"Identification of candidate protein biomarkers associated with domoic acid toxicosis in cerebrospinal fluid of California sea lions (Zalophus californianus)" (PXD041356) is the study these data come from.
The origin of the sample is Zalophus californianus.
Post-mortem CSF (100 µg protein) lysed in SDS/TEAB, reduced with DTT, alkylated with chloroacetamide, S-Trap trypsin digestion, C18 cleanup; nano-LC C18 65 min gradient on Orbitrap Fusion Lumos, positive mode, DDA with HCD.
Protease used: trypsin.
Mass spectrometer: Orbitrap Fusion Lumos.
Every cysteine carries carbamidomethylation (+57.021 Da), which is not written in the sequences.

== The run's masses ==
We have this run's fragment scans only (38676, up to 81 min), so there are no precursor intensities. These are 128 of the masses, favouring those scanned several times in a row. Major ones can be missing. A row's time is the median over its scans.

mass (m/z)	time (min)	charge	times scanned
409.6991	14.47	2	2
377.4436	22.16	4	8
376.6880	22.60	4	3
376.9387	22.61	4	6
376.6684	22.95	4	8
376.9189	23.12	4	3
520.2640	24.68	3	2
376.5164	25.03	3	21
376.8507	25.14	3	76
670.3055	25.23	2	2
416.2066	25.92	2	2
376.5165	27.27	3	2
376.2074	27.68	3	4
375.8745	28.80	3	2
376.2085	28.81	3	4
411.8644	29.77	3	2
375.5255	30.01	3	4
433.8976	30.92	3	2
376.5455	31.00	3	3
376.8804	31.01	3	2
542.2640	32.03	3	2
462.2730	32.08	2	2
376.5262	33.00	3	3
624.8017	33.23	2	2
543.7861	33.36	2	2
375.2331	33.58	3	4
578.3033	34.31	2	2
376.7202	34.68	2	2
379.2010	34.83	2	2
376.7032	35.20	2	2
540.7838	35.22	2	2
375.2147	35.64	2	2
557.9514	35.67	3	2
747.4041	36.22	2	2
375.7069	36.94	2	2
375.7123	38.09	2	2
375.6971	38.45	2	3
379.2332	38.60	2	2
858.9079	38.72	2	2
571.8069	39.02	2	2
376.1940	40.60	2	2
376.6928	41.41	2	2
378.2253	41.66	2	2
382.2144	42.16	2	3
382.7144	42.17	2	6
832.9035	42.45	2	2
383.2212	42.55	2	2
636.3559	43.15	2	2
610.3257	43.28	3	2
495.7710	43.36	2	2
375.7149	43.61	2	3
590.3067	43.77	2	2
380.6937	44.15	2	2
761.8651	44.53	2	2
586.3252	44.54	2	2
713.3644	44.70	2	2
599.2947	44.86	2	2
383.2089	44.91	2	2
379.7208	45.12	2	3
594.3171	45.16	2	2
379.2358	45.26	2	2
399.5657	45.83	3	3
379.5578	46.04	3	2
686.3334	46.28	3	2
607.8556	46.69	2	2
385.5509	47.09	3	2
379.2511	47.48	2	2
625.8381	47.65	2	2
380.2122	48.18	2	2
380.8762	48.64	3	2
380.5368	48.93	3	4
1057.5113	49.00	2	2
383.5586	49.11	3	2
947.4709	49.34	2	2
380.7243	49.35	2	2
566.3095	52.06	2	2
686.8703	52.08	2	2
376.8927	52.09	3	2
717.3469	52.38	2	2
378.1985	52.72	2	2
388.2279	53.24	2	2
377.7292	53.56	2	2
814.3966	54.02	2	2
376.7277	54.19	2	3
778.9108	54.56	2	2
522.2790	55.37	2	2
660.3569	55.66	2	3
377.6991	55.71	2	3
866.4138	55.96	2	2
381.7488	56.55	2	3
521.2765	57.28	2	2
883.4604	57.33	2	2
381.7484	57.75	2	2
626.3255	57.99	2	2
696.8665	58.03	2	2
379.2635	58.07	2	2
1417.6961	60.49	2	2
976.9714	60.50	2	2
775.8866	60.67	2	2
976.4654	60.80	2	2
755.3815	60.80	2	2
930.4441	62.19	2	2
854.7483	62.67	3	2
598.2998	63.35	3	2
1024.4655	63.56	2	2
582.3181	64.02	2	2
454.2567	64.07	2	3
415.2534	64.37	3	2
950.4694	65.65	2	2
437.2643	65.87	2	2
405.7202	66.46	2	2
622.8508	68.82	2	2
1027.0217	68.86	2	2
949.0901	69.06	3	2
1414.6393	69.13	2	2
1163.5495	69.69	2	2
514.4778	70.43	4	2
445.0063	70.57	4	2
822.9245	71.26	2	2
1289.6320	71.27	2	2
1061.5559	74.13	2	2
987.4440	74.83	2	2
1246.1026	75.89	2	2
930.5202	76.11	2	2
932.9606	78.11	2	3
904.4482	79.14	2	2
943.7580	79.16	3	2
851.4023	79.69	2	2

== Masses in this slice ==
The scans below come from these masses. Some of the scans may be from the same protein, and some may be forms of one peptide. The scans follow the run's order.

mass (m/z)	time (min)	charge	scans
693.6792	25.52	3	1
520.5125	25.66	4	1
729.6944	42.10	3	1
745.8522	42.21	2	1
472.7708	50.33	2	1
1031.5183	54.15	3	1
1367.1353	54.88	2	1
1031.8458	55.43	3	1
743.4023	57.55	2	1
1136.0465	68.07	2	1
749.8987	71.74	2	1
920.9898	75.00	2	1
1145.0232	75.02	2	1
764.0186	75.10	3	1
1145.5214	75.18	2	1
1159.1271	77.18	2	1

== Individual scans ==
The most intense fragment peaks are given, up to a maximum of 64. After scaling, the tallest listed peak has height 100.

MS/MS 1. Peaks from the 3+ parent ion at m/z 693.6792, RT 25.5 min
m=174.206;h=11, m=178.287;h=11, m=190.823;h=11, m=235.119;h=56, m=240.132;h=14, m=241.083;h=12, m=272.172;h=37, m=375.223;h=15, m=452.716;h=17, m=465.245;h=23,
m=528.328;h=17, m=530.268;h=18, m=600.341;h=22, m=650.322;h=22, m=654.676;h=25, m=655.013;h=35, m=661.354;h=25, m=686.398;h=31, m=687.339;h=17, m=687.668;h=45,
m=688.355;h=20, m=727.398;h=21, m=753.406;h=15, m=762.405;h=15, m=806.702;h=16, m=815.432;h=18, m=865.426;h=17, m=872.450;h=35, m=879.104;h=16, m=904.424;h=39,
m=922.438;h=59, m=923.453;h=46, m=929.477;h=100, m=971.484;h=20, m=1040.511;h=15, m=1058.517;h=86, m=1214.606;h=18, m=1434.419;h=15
First choice: HPSSQLAGSGVEGGEGTQKPR
Confidence: 0.99
Peaks accounted for: 929.477 -> y9, 1058.517 -> y10, 922.438 -> b10, 235.119 -> b2, 687.668 -> parent-H2O³⁺, 904.424 -> b19²⁺, 272.172 -> y2, 872.450 -> y8, 686.398 -> y6, 465.245 -> y9²⁺, 650.322 -> b6, 971.484 -> y20²⁺, 1214.606 -> y12, 815.432 -> y7, 452.716 -> b10-H2O²⁺, 528.328 -> y4, 865.426 -> b9, 1040.511 -> y10-H2O

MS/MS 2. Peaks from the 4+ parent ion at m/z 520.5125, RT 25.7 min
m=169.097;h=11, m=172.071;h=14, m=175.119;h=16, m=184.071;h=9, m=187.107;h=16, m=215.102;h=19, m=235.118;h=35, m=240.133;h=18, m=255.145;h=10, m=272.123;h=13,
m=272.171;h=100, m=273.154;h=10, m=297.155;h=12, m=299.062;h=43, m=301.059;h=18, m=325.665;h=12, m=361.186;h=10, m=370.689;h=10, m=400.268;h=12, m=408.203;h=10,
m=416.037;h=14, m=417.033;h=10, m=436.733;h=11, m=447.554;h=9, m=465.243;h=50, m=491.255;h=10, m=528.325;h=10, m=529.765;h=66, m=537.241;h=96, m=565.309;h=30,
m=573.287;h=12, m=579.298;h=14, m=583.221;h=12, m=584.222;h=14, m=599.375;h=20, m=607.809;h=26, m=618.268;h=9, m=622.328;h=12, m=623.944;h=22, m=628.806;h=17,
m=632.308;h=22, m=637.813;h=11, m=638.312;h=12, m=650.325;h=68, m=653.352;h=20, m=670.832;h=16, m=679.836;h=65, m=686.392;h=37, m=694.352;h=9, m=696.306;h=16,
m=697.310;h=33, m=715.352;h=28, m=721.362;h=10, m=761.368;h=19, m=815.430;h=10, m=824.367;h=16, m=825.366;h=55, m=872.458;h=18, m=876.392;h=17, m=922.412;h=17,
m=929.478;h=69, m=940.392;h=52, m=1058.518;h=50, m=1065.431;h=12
Same neutral mass as scan 1, at another charge and at about the same time. The peaks in common include scan 1's y2, y4, y6, y7, y8, y9, y9²⁺ and y10.
First choice: HPSSQLAGSGVEGGEGTQKPR
Confidence: 0.99
Peaks accounted for: 272.171 -> y2, 537.241 -> b5, 929.478 -> y9, 650.325 -> b6, 529.765 -> y10²⁺, 679.836 -> y14²⁺, 465.243 -> y9²⁺, 1058.518 -> y10, 686.392 -> y6, 235.118 -> b2, 715.352 -> y15²⁺, 607.809 -> y12²⁺, 872.458 -> y8, 175.119 -> y1, 670.832 -> y14-H2O²⁺, 579.298 -> y11²⁺, 325.665 -> b6²⁺, 622.328 -> a6, 400.268 -> y3, 436.733 -> y8²⁺, 721.362 -> b7, 361.186 -> b7²⁺, 528.325 -> y4, 255.145 -> y2-NH3, 815.430 -> y7
Probable second peptide in the scan: VDGALCM[Oxidation]EK/2 at m/z 519.74, with 215.102 -> b2, 272.123 -> b3, 583.221 -> y4, 696.306 -> y5, 824.367 -> y7

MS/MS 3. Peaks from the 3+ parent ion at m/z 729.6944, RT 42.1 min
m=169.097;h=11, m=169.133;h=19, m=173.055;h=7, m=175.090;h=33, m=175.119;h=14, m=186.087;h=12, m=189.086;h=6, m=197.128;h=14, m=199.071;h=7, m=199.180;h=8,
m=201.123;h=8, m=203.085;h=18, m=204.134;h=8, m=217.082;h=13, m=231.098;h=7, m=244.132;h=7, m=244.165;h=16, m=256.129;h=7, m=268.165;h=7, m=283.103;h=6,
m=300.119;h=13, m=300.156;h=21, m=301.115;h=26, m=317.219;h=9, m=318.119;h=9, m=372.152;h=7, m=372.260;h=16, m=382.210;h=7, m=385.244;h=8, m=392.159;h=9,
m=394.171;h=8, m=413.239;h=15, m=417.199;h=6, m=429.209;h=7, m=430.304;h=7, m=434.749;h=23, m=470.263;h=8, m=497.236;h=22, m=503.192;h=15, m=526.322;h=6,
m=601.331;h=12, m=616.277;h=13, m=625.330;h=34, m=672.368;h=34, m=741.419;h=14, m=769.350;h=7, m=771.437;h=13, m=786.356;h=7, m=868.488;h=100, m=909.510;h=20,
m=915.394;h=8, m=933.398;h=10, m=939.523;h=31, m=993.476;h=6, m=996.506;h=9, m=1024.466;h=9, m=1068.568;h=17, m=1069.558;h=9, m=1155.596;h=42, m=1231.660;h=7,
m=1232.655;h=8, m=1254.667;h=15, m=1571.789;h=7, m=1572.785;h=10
First choice: MADGQISTEVSEAPVANDKPK
Confidence: 0.99
Peaks accounted for: 868.488 -> y8, 1155.596 -> y11, 672.368 -> y6, 625.330 -> int PVANDK, 175.090 -> a2, 939.523 -> y9, 301.115 -> int DGQ, 434.749 -> y8²⁺, 497.236 -> int PVAND, 169.133 -> int PV-CO, 203.085 -> b2, 1068.568 -> y10, 244.165 -> y2, 372.260 -> y3, 1254.667 -> y12, 503.192 -> b5, 197.128 -> int PV, 616.277 -> b6, 771.437 -> y7, 217.082 -> int SE, 601.331 -> y5, 186.087 -> int GQ, 169.097 -> int AP, 1572.785 -> y15 M+1, 933.398 -> b9, 915.394 -> b9-H2O, 470.263 -> y9²⁺, 201.123 -> int IS, 1571.789 -> y15, 199.071 -> int SE-H2O, 231.098 -> int TE, 429.209 -> int ANDK, 268.165 -> int APV, 372.152 -> int ADGQ, 173.055 -> int DG, 382.210 -> int PVAN, 417.199 -> int STEV, 189.086 -> int ST
Probable second peptide in the scan: EEGREPAPASPASPAPAGVEIR/3 at m/z 730.04, with 175.119 -> y1, 741.419 -> y7, 769.350 -> b7, 909.510 -> y9, 1024.466 -> b10

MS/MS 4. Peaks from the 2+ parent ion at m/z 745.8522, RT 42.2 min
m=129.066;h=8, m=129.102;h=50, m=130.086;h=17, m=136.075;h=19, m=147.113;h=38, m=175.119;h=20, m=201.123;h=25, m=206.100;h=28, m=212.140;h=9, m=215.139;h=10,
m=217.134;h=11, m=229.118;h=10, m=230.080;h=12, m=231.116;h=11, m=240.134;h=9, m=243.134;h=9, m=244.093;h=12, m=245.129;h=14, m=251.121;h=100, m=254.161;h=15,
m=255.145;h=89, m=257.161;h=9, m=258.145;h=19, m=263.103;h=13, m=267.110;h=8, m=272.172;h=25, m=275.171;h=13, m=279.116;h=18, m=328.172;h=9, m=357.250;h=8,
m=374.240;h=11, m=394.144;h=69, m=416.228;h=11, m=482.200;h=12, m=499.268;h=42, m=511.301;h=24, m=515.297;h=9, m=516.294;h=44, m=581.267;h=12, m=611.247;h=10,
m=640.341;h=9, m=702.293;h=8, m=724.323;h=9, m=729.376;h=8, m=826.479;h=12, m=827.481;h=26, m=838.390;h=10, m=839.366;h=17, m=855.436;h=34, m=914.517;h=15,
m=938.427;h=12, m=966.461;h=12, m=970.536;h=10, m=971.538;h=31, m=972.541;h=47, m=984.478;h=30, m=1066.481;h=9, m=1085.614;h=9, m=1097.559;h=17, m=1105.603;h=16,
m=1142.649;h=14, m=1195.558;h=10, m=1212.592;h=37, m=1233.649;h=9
First choice: MFDLETNEHVQK
Confidence: 0.99
Peaks accounted for: 251.121 -> a2, 394.144 -> b3, 129.102 -> y1-H2O, 147.113 -> y1, 1212.592 -> y10, 855.436 -> y7, 984.478 -> y8, 511.301 -> y4, 258.145 -> y2-NH3, 279.116 -> b2, 1097.559 -> y9, 130.086 -> y1-NH3, 275.171 -> y2, 482.200 -> int TNEH, 966.461 -> y8-H2O, 374.240 -> y3, 1195.558 -> y10-NH3, 640.341 -> y5, 257.161 -> y2-H2O

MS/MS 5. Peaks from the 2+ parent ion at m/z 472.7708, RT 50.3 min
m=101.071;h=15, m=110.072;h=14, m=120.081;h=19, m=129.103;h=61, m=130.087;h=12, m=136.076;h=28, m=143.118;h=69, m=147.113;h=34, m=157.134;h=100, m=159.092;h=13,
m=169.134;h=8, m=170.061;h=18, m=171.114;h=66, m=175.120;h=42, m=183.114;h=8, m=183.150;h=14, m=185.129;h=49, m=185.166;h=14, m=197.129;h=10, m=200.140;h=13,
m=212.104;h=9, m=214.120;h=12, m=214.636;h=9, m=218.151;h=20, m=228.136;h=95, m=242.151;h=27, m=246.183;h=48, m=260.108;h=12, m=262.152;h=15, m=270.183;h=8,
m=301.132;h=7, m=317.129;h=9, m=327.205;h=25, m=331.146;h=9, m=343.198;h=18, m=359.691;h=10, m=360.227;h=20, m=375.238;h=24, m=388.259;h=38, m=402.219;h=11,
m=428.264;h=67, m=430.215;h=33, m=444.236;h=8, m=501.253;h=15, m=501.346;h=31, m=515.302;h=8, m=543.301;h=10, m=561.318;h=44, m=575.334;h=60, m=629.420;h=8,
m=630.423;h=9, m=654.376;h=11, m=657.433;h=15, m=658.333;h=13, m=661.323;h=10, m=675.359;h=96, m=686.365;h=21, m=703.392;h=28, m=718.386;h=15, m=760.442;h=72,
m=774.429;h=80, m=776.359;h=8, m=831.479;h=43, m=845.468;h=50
First choice: VAVNWLSR
Confidence: 0.99
Peaks accounted for: 675.359 -> y5, 774.429 -> y6, 143.118 -> a2, 171.114 -> b2, 845.468 -> y7, 561.318 -> y4, 175.120 -> y1, 375.238 -> y3, 262.152 -> y2, 159.092 -> imm W, 658.333 -> y5-NH3, 270.183 -> b3

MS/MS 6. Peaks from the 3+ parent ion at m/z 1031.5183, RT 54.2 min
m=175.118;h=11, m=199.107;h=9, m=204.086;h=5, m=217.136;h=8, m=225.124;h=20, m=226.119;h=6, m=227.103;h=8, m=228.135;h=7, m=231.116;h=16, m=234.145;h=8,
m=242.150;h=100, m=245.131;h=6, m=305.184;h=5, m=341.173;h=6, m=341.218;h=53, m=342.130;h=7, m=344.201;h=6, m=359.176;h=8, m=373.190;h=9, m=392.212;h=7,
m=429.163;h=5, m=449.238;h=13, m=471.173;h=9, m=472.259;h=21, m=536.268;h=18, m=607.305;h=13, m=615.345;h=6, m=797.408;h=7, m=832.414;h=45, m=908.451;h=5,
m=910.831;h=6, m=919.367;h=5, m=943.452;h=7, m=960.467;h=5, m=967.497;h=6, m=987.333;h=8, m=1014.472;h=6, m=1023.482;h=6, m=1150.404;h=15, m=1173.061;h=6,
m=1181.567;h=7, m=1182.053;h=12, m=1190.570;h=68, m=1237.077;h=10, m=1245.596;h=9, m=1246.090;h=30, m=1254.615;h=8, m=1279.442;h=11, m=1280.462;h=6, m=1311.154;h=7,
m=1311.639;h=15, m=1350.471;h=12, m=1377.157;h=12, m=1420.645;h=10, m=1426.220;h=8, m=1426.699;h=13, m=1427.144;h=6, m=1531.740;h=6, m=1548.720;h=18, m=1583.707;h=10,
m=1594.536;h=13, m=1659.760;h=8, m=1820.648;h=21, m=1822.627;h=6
First choice: IQVMIQPSEDIVRPENGPEQPQASGSASK
Confidence: 0.99
Peaks accounted for: 242.150 -> b2, 1190.570 -> y23²⁺, 341.218 -> b3, 832.414 -> y9, 1246.090 -> y24-NH3²⁺, 472.259 -> b4, 225.124 -> y5²⁺, 536.268 -> y6, 231.116 -> int VM, 449.238 -> y5, 607.305 -> y7, 1182.053 -> y23-NH3²⁺, 1583.707 -> y16, 373.190 -> int MIQ, 199.107 -> int PE-CO, 1245.596 -> y24-H2O²⁺, 1254.615 -> y24²⁺, 234.145 -> y2, 359.176 -> y8-H2O²⁺, 227.103 -> int PE, 217.136 -> int MI-CO, 1426.220 -> y27²⁺, 1311.154 -> y25²⁺, 943.452 -> y10-NH3, 228.135 -> int QV, 392.212 -> y4, 1181.567 -> y23-H2O²⁺, 344.201 -> int VMI, 967.497 -> y19-H2O²⁺, 226.119 -> int QP, 245.131 -> int MI, 305.184 -> y3, 429.163 -> int PSED, 960.467 -> y10

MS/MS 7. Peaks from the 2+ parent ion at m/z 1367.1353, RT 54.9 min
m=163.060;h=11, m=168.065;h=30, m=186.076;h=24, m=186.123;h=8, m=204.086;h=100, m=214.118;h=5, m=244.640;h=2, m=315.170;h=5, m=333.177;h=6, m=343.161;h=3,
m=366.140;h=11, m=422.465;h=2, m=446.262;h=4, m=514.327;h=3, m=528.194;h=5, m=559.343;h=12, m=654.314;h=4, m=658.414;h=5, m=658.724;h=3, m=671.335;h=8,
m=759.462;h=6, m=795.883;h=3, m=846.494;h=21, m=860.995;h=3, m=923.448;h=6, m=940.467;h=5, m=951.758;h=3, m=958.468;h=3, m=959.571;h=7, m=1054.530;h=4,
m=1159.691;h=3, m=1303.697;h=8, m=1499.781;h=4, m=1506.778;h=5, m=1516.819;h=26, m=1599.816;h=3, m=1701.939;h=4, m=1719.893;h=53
First choice: NVETN[Glycan:HexNAc2Hex5]ISTVLIEGK
Confidence: 0.90
Peaks accounted for: 204.086 -> HexNAc, 1719.893 -> Y1, 168.065 -> HexNAc-2H2O, 1516.819 -> Y0, 186.076 -> HexNAc-H2O, 846.494 -> y8, 559.343 -> y5, 366.140 -> HexHexNAc, 671.335 -> b6, 1303.697 -> y12, 186.123 -> a2, 959.571 -> y9, 333.177 -> y3, 759.462 -> y7, 940.467 -> b9-H2O, 214.118 -> b2, 315.170 -> a3, 658.414 -> y6, 528.194 -> Hex2HexNAc, 446.262 -> y4, 1054.530 -> b10-NH3, 654.314 -> b6-NH3, 343.161 -> b3

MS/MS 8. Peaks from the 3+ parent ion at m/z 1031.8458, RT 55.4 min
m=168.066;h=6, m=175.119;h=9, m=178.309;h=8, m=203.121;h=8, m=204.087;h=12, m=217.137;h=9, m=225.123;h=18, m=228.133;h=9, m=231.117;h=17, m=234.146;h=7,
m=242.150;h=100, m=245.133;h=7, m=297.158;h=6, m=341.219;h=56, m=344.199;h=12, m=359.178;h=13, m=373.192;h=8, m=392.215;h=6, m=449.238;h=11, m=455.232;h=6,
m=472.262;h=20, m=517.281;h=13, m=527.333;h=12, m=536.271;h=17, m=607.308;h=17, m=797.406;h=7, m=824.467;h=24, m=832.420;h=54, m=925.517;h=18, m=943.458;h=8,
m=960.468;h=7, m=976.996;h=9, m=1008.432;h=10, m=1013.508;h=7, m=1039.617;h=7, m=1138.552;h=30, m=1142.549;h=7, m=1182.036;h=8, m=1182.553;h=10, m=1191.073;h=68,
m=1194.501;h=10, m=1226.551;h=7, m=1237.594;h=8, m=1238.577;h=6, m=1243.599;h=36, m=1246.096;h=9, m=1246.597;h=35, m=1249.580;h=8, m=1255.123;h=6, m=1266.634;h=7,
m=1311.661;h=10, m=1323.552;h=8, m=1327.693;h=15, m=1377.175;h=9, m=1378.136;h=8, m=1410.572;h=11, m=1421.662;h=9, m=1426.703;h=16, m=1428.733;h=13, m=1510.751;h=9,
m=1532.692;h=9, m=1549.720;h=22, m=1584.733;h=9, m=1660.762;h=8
Compared with scan 6, the neutral mass is about 0.98 Da heavier. The peaks in common include scan 6's y2, y4, y5, y5²⁺, y6, y7, y9 and y10. Shifted by that mass, divided by the ion's charge: scan 6's y23²⁺ to 1191.073, y24²⁺ to 1255.123, y25²⁺ to 1311.661, y27²⁺ to 1426.703.
First choice: IQVMIQPSEDIVRPEN[Deamidated]GPEQPQASGSASK
Confidence: 0.95
Peaks accounted for: 242.150 -> b2, 1191.073 -> y23²⁺, 341.219 -> b3, 832.420 -> y9, 1243.599 -> y13, 1246.597 -> y24-NH3²⁺, 472.262 -> b4, 225.123 -> y5²⁺, 536.271 -> y6, 231.117 -> int VM, 607.308 -> y7, 1426.703 -> y27²⁺, 359.178 -> y8-H2O²⁺, 449.238 -> y5, 1182.553 -> y23-NH3²⁺, 1311.661 -> y25²⁺, 1246.096 -> y24-H2O²⁺, 976.996 -> y19²⁺, 1584.733 -> y16, 1377.175 -> y26²⁺, 217.137 -> int MI-CO, 228.133 -> int QV, 203.121 -> int VM-CO, 943.458 -> y10-NH3, 373.192 -> int MIQ, 234.146 -> y2, 245.133 -> int MI, 960.468 -> y10, 1142.549 -> y22²⁺, 1226.551 -> y13-NH3, 297.158 -> int PQA, 1255.123 -> y24²⁺, 392.215 -> y4, 455.232 -> b4-NH3

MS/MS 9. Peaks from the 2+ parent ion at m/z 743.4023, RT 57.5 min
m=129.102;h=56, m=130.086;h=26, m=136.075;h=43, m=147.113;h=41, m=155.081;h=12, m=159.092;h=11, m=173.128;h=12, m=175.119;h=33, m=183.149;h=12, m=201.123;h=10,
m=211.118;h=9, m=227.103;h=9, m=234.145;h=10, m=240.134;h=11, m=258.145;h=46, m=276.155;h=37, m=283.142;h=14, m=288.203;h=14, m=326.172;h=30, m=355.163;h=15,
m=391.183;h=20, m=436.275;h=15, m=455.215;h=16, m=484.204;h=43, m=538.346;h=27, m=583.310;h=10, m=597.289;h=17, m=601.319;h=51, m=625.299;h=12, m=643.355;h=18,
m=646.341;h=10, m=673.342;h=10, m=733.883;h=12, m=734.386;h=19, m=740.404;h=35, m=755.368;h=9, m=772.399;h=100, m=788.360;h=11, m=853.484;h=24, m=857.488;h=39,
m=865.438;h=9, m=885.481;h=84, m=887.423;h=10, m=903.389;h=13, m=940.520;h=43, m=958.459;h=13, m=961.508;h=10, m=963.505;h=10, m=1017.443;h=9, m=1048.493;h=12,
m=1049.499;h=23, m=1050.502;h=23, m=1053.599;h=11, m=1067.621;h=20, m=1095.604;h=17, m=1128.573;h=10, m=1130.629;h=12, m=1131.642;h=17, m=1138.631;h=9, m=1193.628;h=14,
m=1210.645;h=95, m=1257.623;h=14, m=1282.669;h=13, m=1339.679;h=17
First choice: RFPLEEIPLDEK
Confidence: 0.99
Peaks accounted for: 772.399 -> b6, 1210.645 -> b10, 885.481 -> b7, 129.102 -> y1-H2O, 601.319 -> y5, 258.145 -> y2-H2O, 147.113 -> y1, 857.488 -> a7, 276.155 -> y2, 326.172 -> int PLD, 130.086 -> y1-NH3, 391.183 -> y3, 643.355 -> b5, 1339.679 -> b11, 455.215 -> int PLDE, 1193.628 -> b10-NH3, 583.310 -> y5-H2O, 755.368 -> b6-NH3

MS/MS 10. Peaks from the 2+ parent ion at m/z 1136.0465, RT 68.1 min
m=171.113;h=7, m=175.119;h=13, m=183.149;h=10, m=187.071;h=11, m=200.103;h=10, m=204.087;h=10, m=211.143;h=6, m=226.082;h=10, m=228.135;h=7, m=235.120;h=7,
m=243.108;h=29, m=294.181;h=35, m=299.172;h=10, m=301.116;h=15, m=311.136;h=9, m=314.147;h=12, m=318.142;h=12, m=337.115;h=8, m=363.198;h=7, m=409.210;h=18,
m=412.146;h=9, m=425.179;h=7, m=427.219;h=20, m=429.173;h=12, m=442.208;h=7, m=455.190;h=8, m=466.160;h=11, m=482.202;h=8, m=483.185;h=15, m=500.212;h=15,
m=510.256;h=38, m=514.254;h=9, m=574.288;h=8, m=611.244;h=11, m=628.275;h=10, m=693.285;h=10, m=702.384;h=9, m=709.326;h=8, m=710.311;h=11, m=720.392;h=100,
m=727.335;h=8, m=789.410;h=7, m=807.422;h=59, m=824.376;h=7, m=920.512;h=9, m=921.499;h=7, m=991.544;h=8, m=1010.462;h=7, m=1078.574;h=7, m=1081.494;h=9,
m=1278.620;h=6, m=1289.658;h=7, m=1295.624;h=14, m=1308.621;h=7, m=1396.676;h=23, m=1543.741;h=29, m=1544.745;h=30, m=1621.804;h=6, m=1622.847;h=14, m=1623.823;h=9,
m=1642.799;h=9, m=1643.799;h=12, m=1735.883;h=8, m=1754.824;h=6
First choice: GENQAQVFTCGSALSPITDFK selected as M+1
Confidence: 0.99
Peaks accounted for: 720.392 -> y6, 807.422 -> y7, 510.256 -> y4, 294.181 -> y2, 1544.745 -> y14 M+1, 1543.741 -> y14, 243.108 -> int NQ, 1396.676 -> y13, 427.219 -> int PITD, 409.210 -> y3, 500.212 -> b5, 483.185 -> b5-NH3, 301.116 -> b3, 1295.624 -> y12, 429.173 -> b4, 1643.799 -> y15 M+1, 314.147 -> int NQA, 710.311 -> b7-NH3, 187.071 -> b2, 611.244 -> b6-NH3, 299.172 -> int AQV, 628.275 -> b6, 183.149 -> int PI-CO, 200.103 -> int QA, 920.512 -> y8, 1642.799 -> y15, 412.146 -> b4-NH3, 702.384 -> y6-H2O, 574.288 -> int PITDF, 482.202 -> b5-H2O, 991.544 -> y9, 709.326 -> b7-H2O, 727.335 -> b7, 228.135 -> int QV, 789.410 -> y7-H2O, 1078.574 -> y10, 1278.620 -> y12-NH3, 211.143 -> int PI

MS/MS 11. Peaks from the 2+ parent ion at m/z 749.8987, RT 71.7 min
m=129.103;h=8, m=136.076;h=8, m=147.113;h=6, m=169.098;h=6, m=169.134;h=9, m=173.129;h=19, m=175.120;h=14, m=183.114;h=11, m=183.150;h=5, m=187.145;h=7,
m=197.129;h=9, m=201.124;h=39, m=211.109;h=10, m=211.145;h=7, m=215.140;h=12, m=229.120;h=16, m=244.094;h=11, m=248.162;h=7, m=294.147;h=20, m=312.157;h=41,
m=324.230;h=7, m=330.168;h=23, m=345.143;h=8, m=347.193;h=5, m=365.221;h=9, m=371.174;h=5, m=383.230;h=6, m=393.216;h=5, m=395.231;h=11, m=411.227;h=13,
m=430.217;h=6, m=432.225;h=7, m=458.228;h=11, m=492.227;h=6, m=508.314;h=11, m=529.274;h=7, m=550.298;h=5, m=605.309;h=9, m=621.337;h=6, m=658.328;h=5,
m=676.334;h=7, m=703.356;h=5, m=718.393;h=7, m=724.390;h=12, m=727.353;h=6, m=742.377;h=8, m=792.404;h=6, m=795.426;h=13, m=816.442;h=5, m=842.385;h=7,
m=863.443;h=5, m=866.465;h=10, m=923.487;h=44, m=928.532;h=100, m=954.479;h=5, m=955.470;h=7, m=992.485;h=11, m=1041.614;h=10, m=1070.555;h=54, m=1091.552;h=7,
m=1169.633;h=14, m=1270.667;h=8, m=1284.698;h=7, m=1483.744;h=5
First choice: EVTVFGAASELFTK
Confidence: 0.99
Peaks accounted for: 1070.555 -> y10, 923.487 -> y9, 312.157 -> b3-H2O, 201.124 -> a2, 330.168 -> b3, 229.120 -> b2, 1169.633 -> y11, 411.227 -> b4-H2O, 795.426 -> y7, 724.390 -> y6, 395.231 -> y3, 508.314 -> y4, 866.465 -> y8, 211.109 -> b2-H2O, 1270.667 -> y12, 129.103 -> y1-H2O, 248.162 -> y2, 147.113 -> y1

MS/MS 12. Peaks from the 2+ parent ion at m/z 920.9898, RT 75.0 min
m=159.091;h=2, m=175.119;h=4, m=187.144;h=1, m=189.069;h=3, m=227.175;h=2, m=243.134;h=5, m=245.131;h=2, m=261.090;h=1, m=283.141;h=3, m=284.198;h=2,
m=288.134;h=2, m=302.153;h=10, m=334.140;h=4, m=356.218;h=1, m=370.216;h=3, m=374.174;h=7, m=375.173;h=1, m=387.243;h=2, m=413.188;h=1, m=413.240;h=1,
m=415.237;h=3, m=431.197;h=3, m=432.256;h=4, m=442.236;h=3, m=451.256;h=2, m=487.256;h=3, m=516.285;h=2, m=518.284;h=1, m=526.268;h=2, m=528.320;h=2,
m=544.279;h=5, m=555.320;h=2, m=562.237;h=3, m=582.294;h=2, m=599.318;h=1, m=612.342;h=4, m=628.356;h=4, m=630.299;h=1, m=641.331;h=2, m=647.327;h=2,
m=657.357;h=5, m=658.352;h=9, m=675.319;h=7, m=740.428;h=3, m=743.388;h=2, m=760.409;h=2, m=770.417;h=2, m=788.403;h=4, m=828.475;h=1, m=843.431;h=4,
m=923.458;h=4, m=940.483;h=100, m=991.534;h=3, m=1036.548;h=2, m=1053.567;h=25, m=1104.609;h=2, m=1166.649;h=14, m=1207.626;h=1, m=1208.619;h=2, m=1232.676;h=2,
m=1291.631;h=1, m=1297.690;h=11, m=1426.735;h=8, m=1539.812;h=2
First choice: MGILEMLLPGQPESVAR
Confidence: 0.99
Peaks accounted for: 940.483 -> y9, 1053.567 -> y10, 1166.649 -> y11, 1297.690 -> y12, 302.153 -> b3, 658.352 -> y6, 1426.735 -> y13, 675.319 -> b6, 374.174 -> int LEM, 544.279 -> b5, 243.134 -> int LE, 843.431 -> y8, 432.256 -> y4, 923.458 -> y9-NH3, 175.119 -> y1, 788.403 -> b7, 415.237 -> b4, 283.141 -> int PGQ, 189.069 -> b2, 487.256 -> int ILEM, 516.285 -> a5, 647.327 -> a6, 387.243 -> a4, 1036.548 -> y10-NH3, 227.175 -> int IL, 760.409 -> a7, 1539.812 -> y14, 770.417 -> y14²⁺, 526.268 -> b5-H2O, 245.131 -> int ML, 284.198 -> int GIL, 356.218 -> int ILE, 261.090 -> int EM, 518.284 -> y10-H2O²⁺, 413.240 -> int GILE

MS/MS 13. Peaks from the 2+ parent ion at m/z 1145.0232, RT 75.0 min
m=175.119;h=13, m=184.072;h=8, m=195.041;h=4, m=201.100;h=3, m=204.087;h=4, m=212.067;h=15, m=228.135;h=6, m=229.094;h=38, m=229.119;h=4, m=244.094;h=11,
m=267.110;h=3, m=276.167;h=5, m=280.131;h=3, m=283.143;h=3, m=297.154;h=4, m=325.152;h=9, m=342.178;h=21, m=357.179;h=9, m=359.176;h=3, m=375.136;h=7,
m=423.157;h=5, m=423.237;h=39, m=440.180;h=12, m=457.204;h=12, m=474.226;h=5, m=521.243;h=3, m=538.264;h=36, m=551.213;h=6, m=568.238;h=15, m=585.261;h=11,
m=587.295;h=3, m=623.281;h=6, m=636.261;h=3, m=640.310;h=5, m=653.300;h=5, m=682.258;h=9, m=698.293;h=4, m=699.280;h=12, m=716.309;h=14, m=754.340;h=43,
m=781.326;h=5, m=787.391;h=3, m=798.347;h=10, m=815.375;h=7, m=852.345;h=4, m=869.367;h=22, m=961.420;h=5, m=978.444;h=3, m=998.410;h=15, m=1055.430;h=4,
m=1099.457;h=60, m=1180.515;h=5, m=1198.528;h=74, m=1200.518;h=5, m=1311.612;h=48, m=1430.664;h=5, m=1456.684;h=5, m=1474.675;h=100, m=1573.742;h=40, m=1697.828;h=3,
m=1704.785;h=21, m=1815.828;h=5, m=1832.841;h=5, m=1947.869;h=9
First choice: NNLDQMVYIVTEDTDDFTR
Confidence: 0.99
Peaks accounted for: 1474.675 -> y12, 1198.528 -> y10, 1099.457 -> y9, 1311.612 -> y11, 754.340 -> y6, 1573.742 -> y13, 423.237 -> y3, 229.094 -> b2, 538.264 -> y4, 869.367 -> y7, 342.178 -> b3, 1704.785 -> y14, 998.410 -> y8, 568.238 -> b5-NH3, 212.067 -> b2-NH3, 716.309 -> b6, 175.119 -> y1, 699.280 -> b6-NH3, 440.180 -> b4-NH3, 457.204 -> b4, 244.094 -> int DQ, 585.261 -> b5, 798.347 -> b7-NH3, 325.152 -> b3-NH3, 357.179 -> int LDQ, 1947.869 -> y16, 375.136 -> int DQM, 815.375 -> b7, 228.135 -> int NL, 1815.828 -> y15-NH3, 276.167 -> y2, 1832.841 -> y15, 961.420 -> b8-NH3, 1180.515 -> y10-H2O, 229.119 -> int LD, 698.293 -> b6-H2O, 852.345 -> y7-NH3, 978.444 -> b8, 359.176 -> int QMV, 201.100 -> a2, 636.261 -> y5-NH3

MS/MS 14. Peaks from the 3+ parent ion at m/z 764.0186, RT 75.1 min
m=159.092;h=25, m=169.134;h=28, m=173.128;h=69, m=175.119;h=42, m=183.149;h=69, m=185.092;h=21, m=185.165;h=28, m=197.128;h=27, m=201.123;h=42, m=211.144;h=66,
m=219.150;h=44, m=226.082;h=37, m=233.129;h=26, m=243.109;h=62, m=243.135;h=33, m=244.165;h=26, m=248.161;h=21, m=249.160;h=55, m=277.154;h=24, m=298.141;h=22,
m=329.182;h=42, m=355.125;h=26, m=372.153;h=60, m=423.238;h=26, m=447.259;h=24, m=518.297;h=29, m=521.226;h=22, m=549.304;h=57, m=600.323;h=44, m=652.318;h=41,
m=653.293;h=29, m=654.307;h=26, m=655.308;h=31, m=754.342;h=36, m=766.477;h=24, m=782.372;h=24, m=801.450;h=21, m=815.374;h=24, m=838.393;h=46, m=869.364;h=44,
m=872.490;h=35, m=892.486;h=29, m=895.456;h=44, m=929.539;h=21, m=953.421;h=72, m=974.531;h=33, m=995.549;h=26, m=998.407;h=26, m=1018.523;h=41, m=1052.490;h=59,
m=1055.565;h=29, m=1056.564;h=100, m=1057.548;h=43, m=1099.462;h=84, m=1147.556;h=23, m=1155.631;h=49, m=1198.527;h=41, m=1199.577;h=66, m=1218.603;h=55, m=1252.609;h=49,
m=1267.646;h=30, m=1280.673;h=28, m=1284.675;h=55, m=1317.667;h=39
First choice: NNLDQMVYIVTEDTDDFTR selected as M+1
Confidence: 0.90
Peaks accounted for: 1099.462 -> y9, 869.364 -> y7, 175.119 -> y1, 1198.527 -> y10, 754.342 -> y6, 653.293 -> y5, 423.238 -> y3, 998.407 -> y8, 815.374 -> b7

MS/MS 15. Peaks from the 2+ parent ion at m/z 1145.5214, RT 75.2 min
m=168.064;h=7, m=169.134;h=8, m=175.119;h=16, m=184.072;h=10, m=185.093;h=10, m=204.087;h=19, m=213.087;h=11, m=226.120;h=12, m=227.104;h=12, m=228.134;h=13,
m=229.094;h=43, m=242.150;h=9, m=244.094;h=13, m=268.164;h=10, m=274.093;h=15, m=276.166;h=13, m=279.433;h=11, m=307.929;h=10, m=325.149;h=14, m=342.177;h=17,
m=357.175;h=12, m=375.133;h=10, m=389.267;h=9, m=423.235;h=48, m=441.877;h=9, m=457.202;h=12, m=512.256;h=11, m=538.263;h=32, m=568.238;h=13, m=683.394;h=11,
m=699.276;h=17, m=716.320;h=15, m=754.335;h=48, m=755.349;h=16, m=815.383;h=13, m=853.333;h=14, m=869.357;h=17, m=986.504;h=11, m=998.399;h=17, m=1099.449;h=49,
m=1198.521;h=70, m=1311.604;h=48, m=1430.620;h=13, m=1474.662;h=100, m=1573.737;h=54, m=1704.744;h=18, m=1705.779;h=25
First choice: NNLDQMVYIVTEDTDDFTR selected as M+1
Confidence: 0.99
Peaks accounted for: 1474.662 -> y12, 1198.521 -> y10, 1573.737 -> y13, 1099.449 -> y9, 423.235 -> y3, 1311.604 -> y11, 754.335 -> y6, 229.094 -> b2, 538.263 -> y4, 699.276 -> b6-NH3, 342.177 -> b3, 998.399 -> y8, 869.357 -> y7, 175.119 -> y1, 325.149 -> b3-NH3, 228.134 -> int NL, 568.238 -> b5-NH3, 276.166 -> y2, 815.383 -> b7, 244.094 -> int DQ, 457.202 -> b4, 357.175 -> int LDQ, 375.133 -> int DQM

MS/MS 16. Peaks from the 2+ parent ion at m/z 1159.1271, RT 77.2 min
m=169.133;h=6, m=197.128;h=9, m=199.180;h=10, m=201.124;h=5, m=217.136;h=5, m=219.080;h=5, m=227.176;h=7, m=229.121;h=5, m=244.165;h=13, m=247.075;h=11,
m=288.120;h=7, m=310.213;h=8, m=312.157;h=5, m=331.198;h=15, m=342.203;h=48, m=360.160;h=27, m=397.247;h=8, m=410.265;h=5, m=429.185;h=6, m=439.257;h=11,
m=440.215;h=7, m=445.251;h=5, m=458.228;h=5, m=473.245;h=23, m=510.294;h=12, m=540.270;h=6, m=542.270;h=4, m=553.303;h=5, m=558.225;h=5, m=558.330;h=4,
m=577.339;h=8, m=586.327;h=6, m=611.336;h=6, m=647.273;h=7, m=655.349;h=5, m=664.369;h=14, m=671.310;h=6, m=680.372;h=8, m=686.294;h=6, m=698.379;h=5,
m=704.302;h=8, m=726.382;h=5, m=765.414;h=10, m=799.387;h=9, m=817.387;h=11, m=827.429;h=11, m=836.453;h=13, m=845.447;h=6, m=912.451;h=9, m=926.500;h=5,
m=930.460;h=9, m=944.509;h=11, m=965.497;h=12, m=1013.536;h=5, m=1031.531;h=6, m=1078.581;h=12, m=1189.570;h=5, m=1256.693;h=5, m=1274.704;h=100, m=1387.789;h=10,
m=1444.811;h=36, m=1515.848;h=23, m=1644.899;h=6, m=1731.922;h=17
First choice: LIDMLSEAGLPVIEATSFVSPK
Confidence: 0.99
Peaks accounted for: 1274.704 -> y12, 342.203 -> b3, 1444.811 -> y14, 360.160 -> int IDM, 1515.848 -> y15, 473.245 -> b4, 1731.922 -> y17, 331.198 -> y3, 664.369 -> y6, 244.165 -> y2, 836.453 -> y8, 1078.581 -> y10, 965.497 -> y9, 510.294 -> int PVIEA, 439.257 -> int PVIE, 247.075 -> int DM, 1387.789 -> y13, 199.180 -> a2, 765.414 -> y7, 197.128 -> int PV, 930.460 -> b9, 912.451 -> b9-H2O, 577.339 -> y5, 310.213 -> int LPV, 288.120 -> int SEA, 227.176 -> b2, 1644.899 -> y16, 169.133 -> int PV-CO, 586.327 -> b5, 445.251 -> a4, 1256.693 -> y12-H2O, 219.080 -> int DM-CO, 655.349 -> b6-H2O, 201.124 -> int LS, 229.121 -> int ID, 558.330 -> a5

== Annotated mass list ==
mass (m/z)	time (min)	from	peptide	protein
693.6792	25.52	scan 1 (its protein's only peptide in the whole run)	HPSSQLAGSGVEGGEGTQKPR	PRRT2 (rests on one peptide)
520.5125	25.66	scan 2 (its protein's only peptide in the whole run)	HPSSQLAGSGVEGGEGTQKPR	PRRT2 (rests on one peptide)
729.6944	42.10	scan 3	MADGQISTEVSEAPVANDKPK	SLC6A1
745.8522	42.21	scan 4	MFDLETNEHVQK	DPP6
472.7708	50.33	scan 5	VAVNWLSR	DPP6
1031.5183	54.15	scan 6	IQVMIQPSEDIVRPENGPEQPQASGSASK	SLC6A1
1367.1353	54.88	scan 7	NVETN[Glycan:HexNAc2Hex5]ISTVLIEGK	DPP6
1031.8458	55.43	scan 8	IQVMIQPSEDIVRPEN[Deamidated]GPEQPQASGSASK	SLC6A1
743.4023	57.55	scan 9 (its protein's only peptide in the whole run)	RFPLEEIPLDEK	AGPAT3 (rests on one peptide)
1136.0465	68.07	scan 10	GENQAQVFTCGSALSPITDFK selected as M+1	DPP6
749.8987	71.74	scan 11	EVTVFGAASELFTK	HMGCL
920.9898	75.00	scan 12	MGILEMLLPGQPESVAR	GSS
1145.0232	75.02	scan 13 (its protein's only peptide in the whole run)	NNLDQMVYIVTEDTDDFTR	PLSCR4 (rests on one peptide)
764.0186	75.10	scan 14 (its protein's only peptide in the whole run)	NNLDQMVYIVTEDTDDFTR selected as M+1	PLSCR4 (rests on one peptide)
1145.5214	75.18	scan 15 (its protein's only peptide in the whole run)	NNLDQMVYIVTEDTDDFTR selected as M+1	PLSCR4 (rests on one peptide)
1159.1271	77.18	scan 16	LIDMLSEAGLPVIEATSFVSPK	HMGCL

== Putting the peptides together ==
- Scans 3, 6 and 8: 2 peptides of Transporter (SLC6A1, A0A6J2CDD5). These scans cover residues 8-28 and 567-595 of its 599 residues.
- Scans 4, 5, 7 and 10: 4 peptides of A-type potassium channel modulatory protein DPP6 (DPP6, A0A6J2BLG0). These scans cover residues 168-181, 393-400, 572-583 and 725-745 of its 864 residues.
- Scans 11 and 16: 2 peptides of Hydroxymethylglutaryl-CoA lyase, mitochondrial (HMGCL, A0A6J2BRC8). These scans cover residues 59-80 and 123-136 of its 325 residues.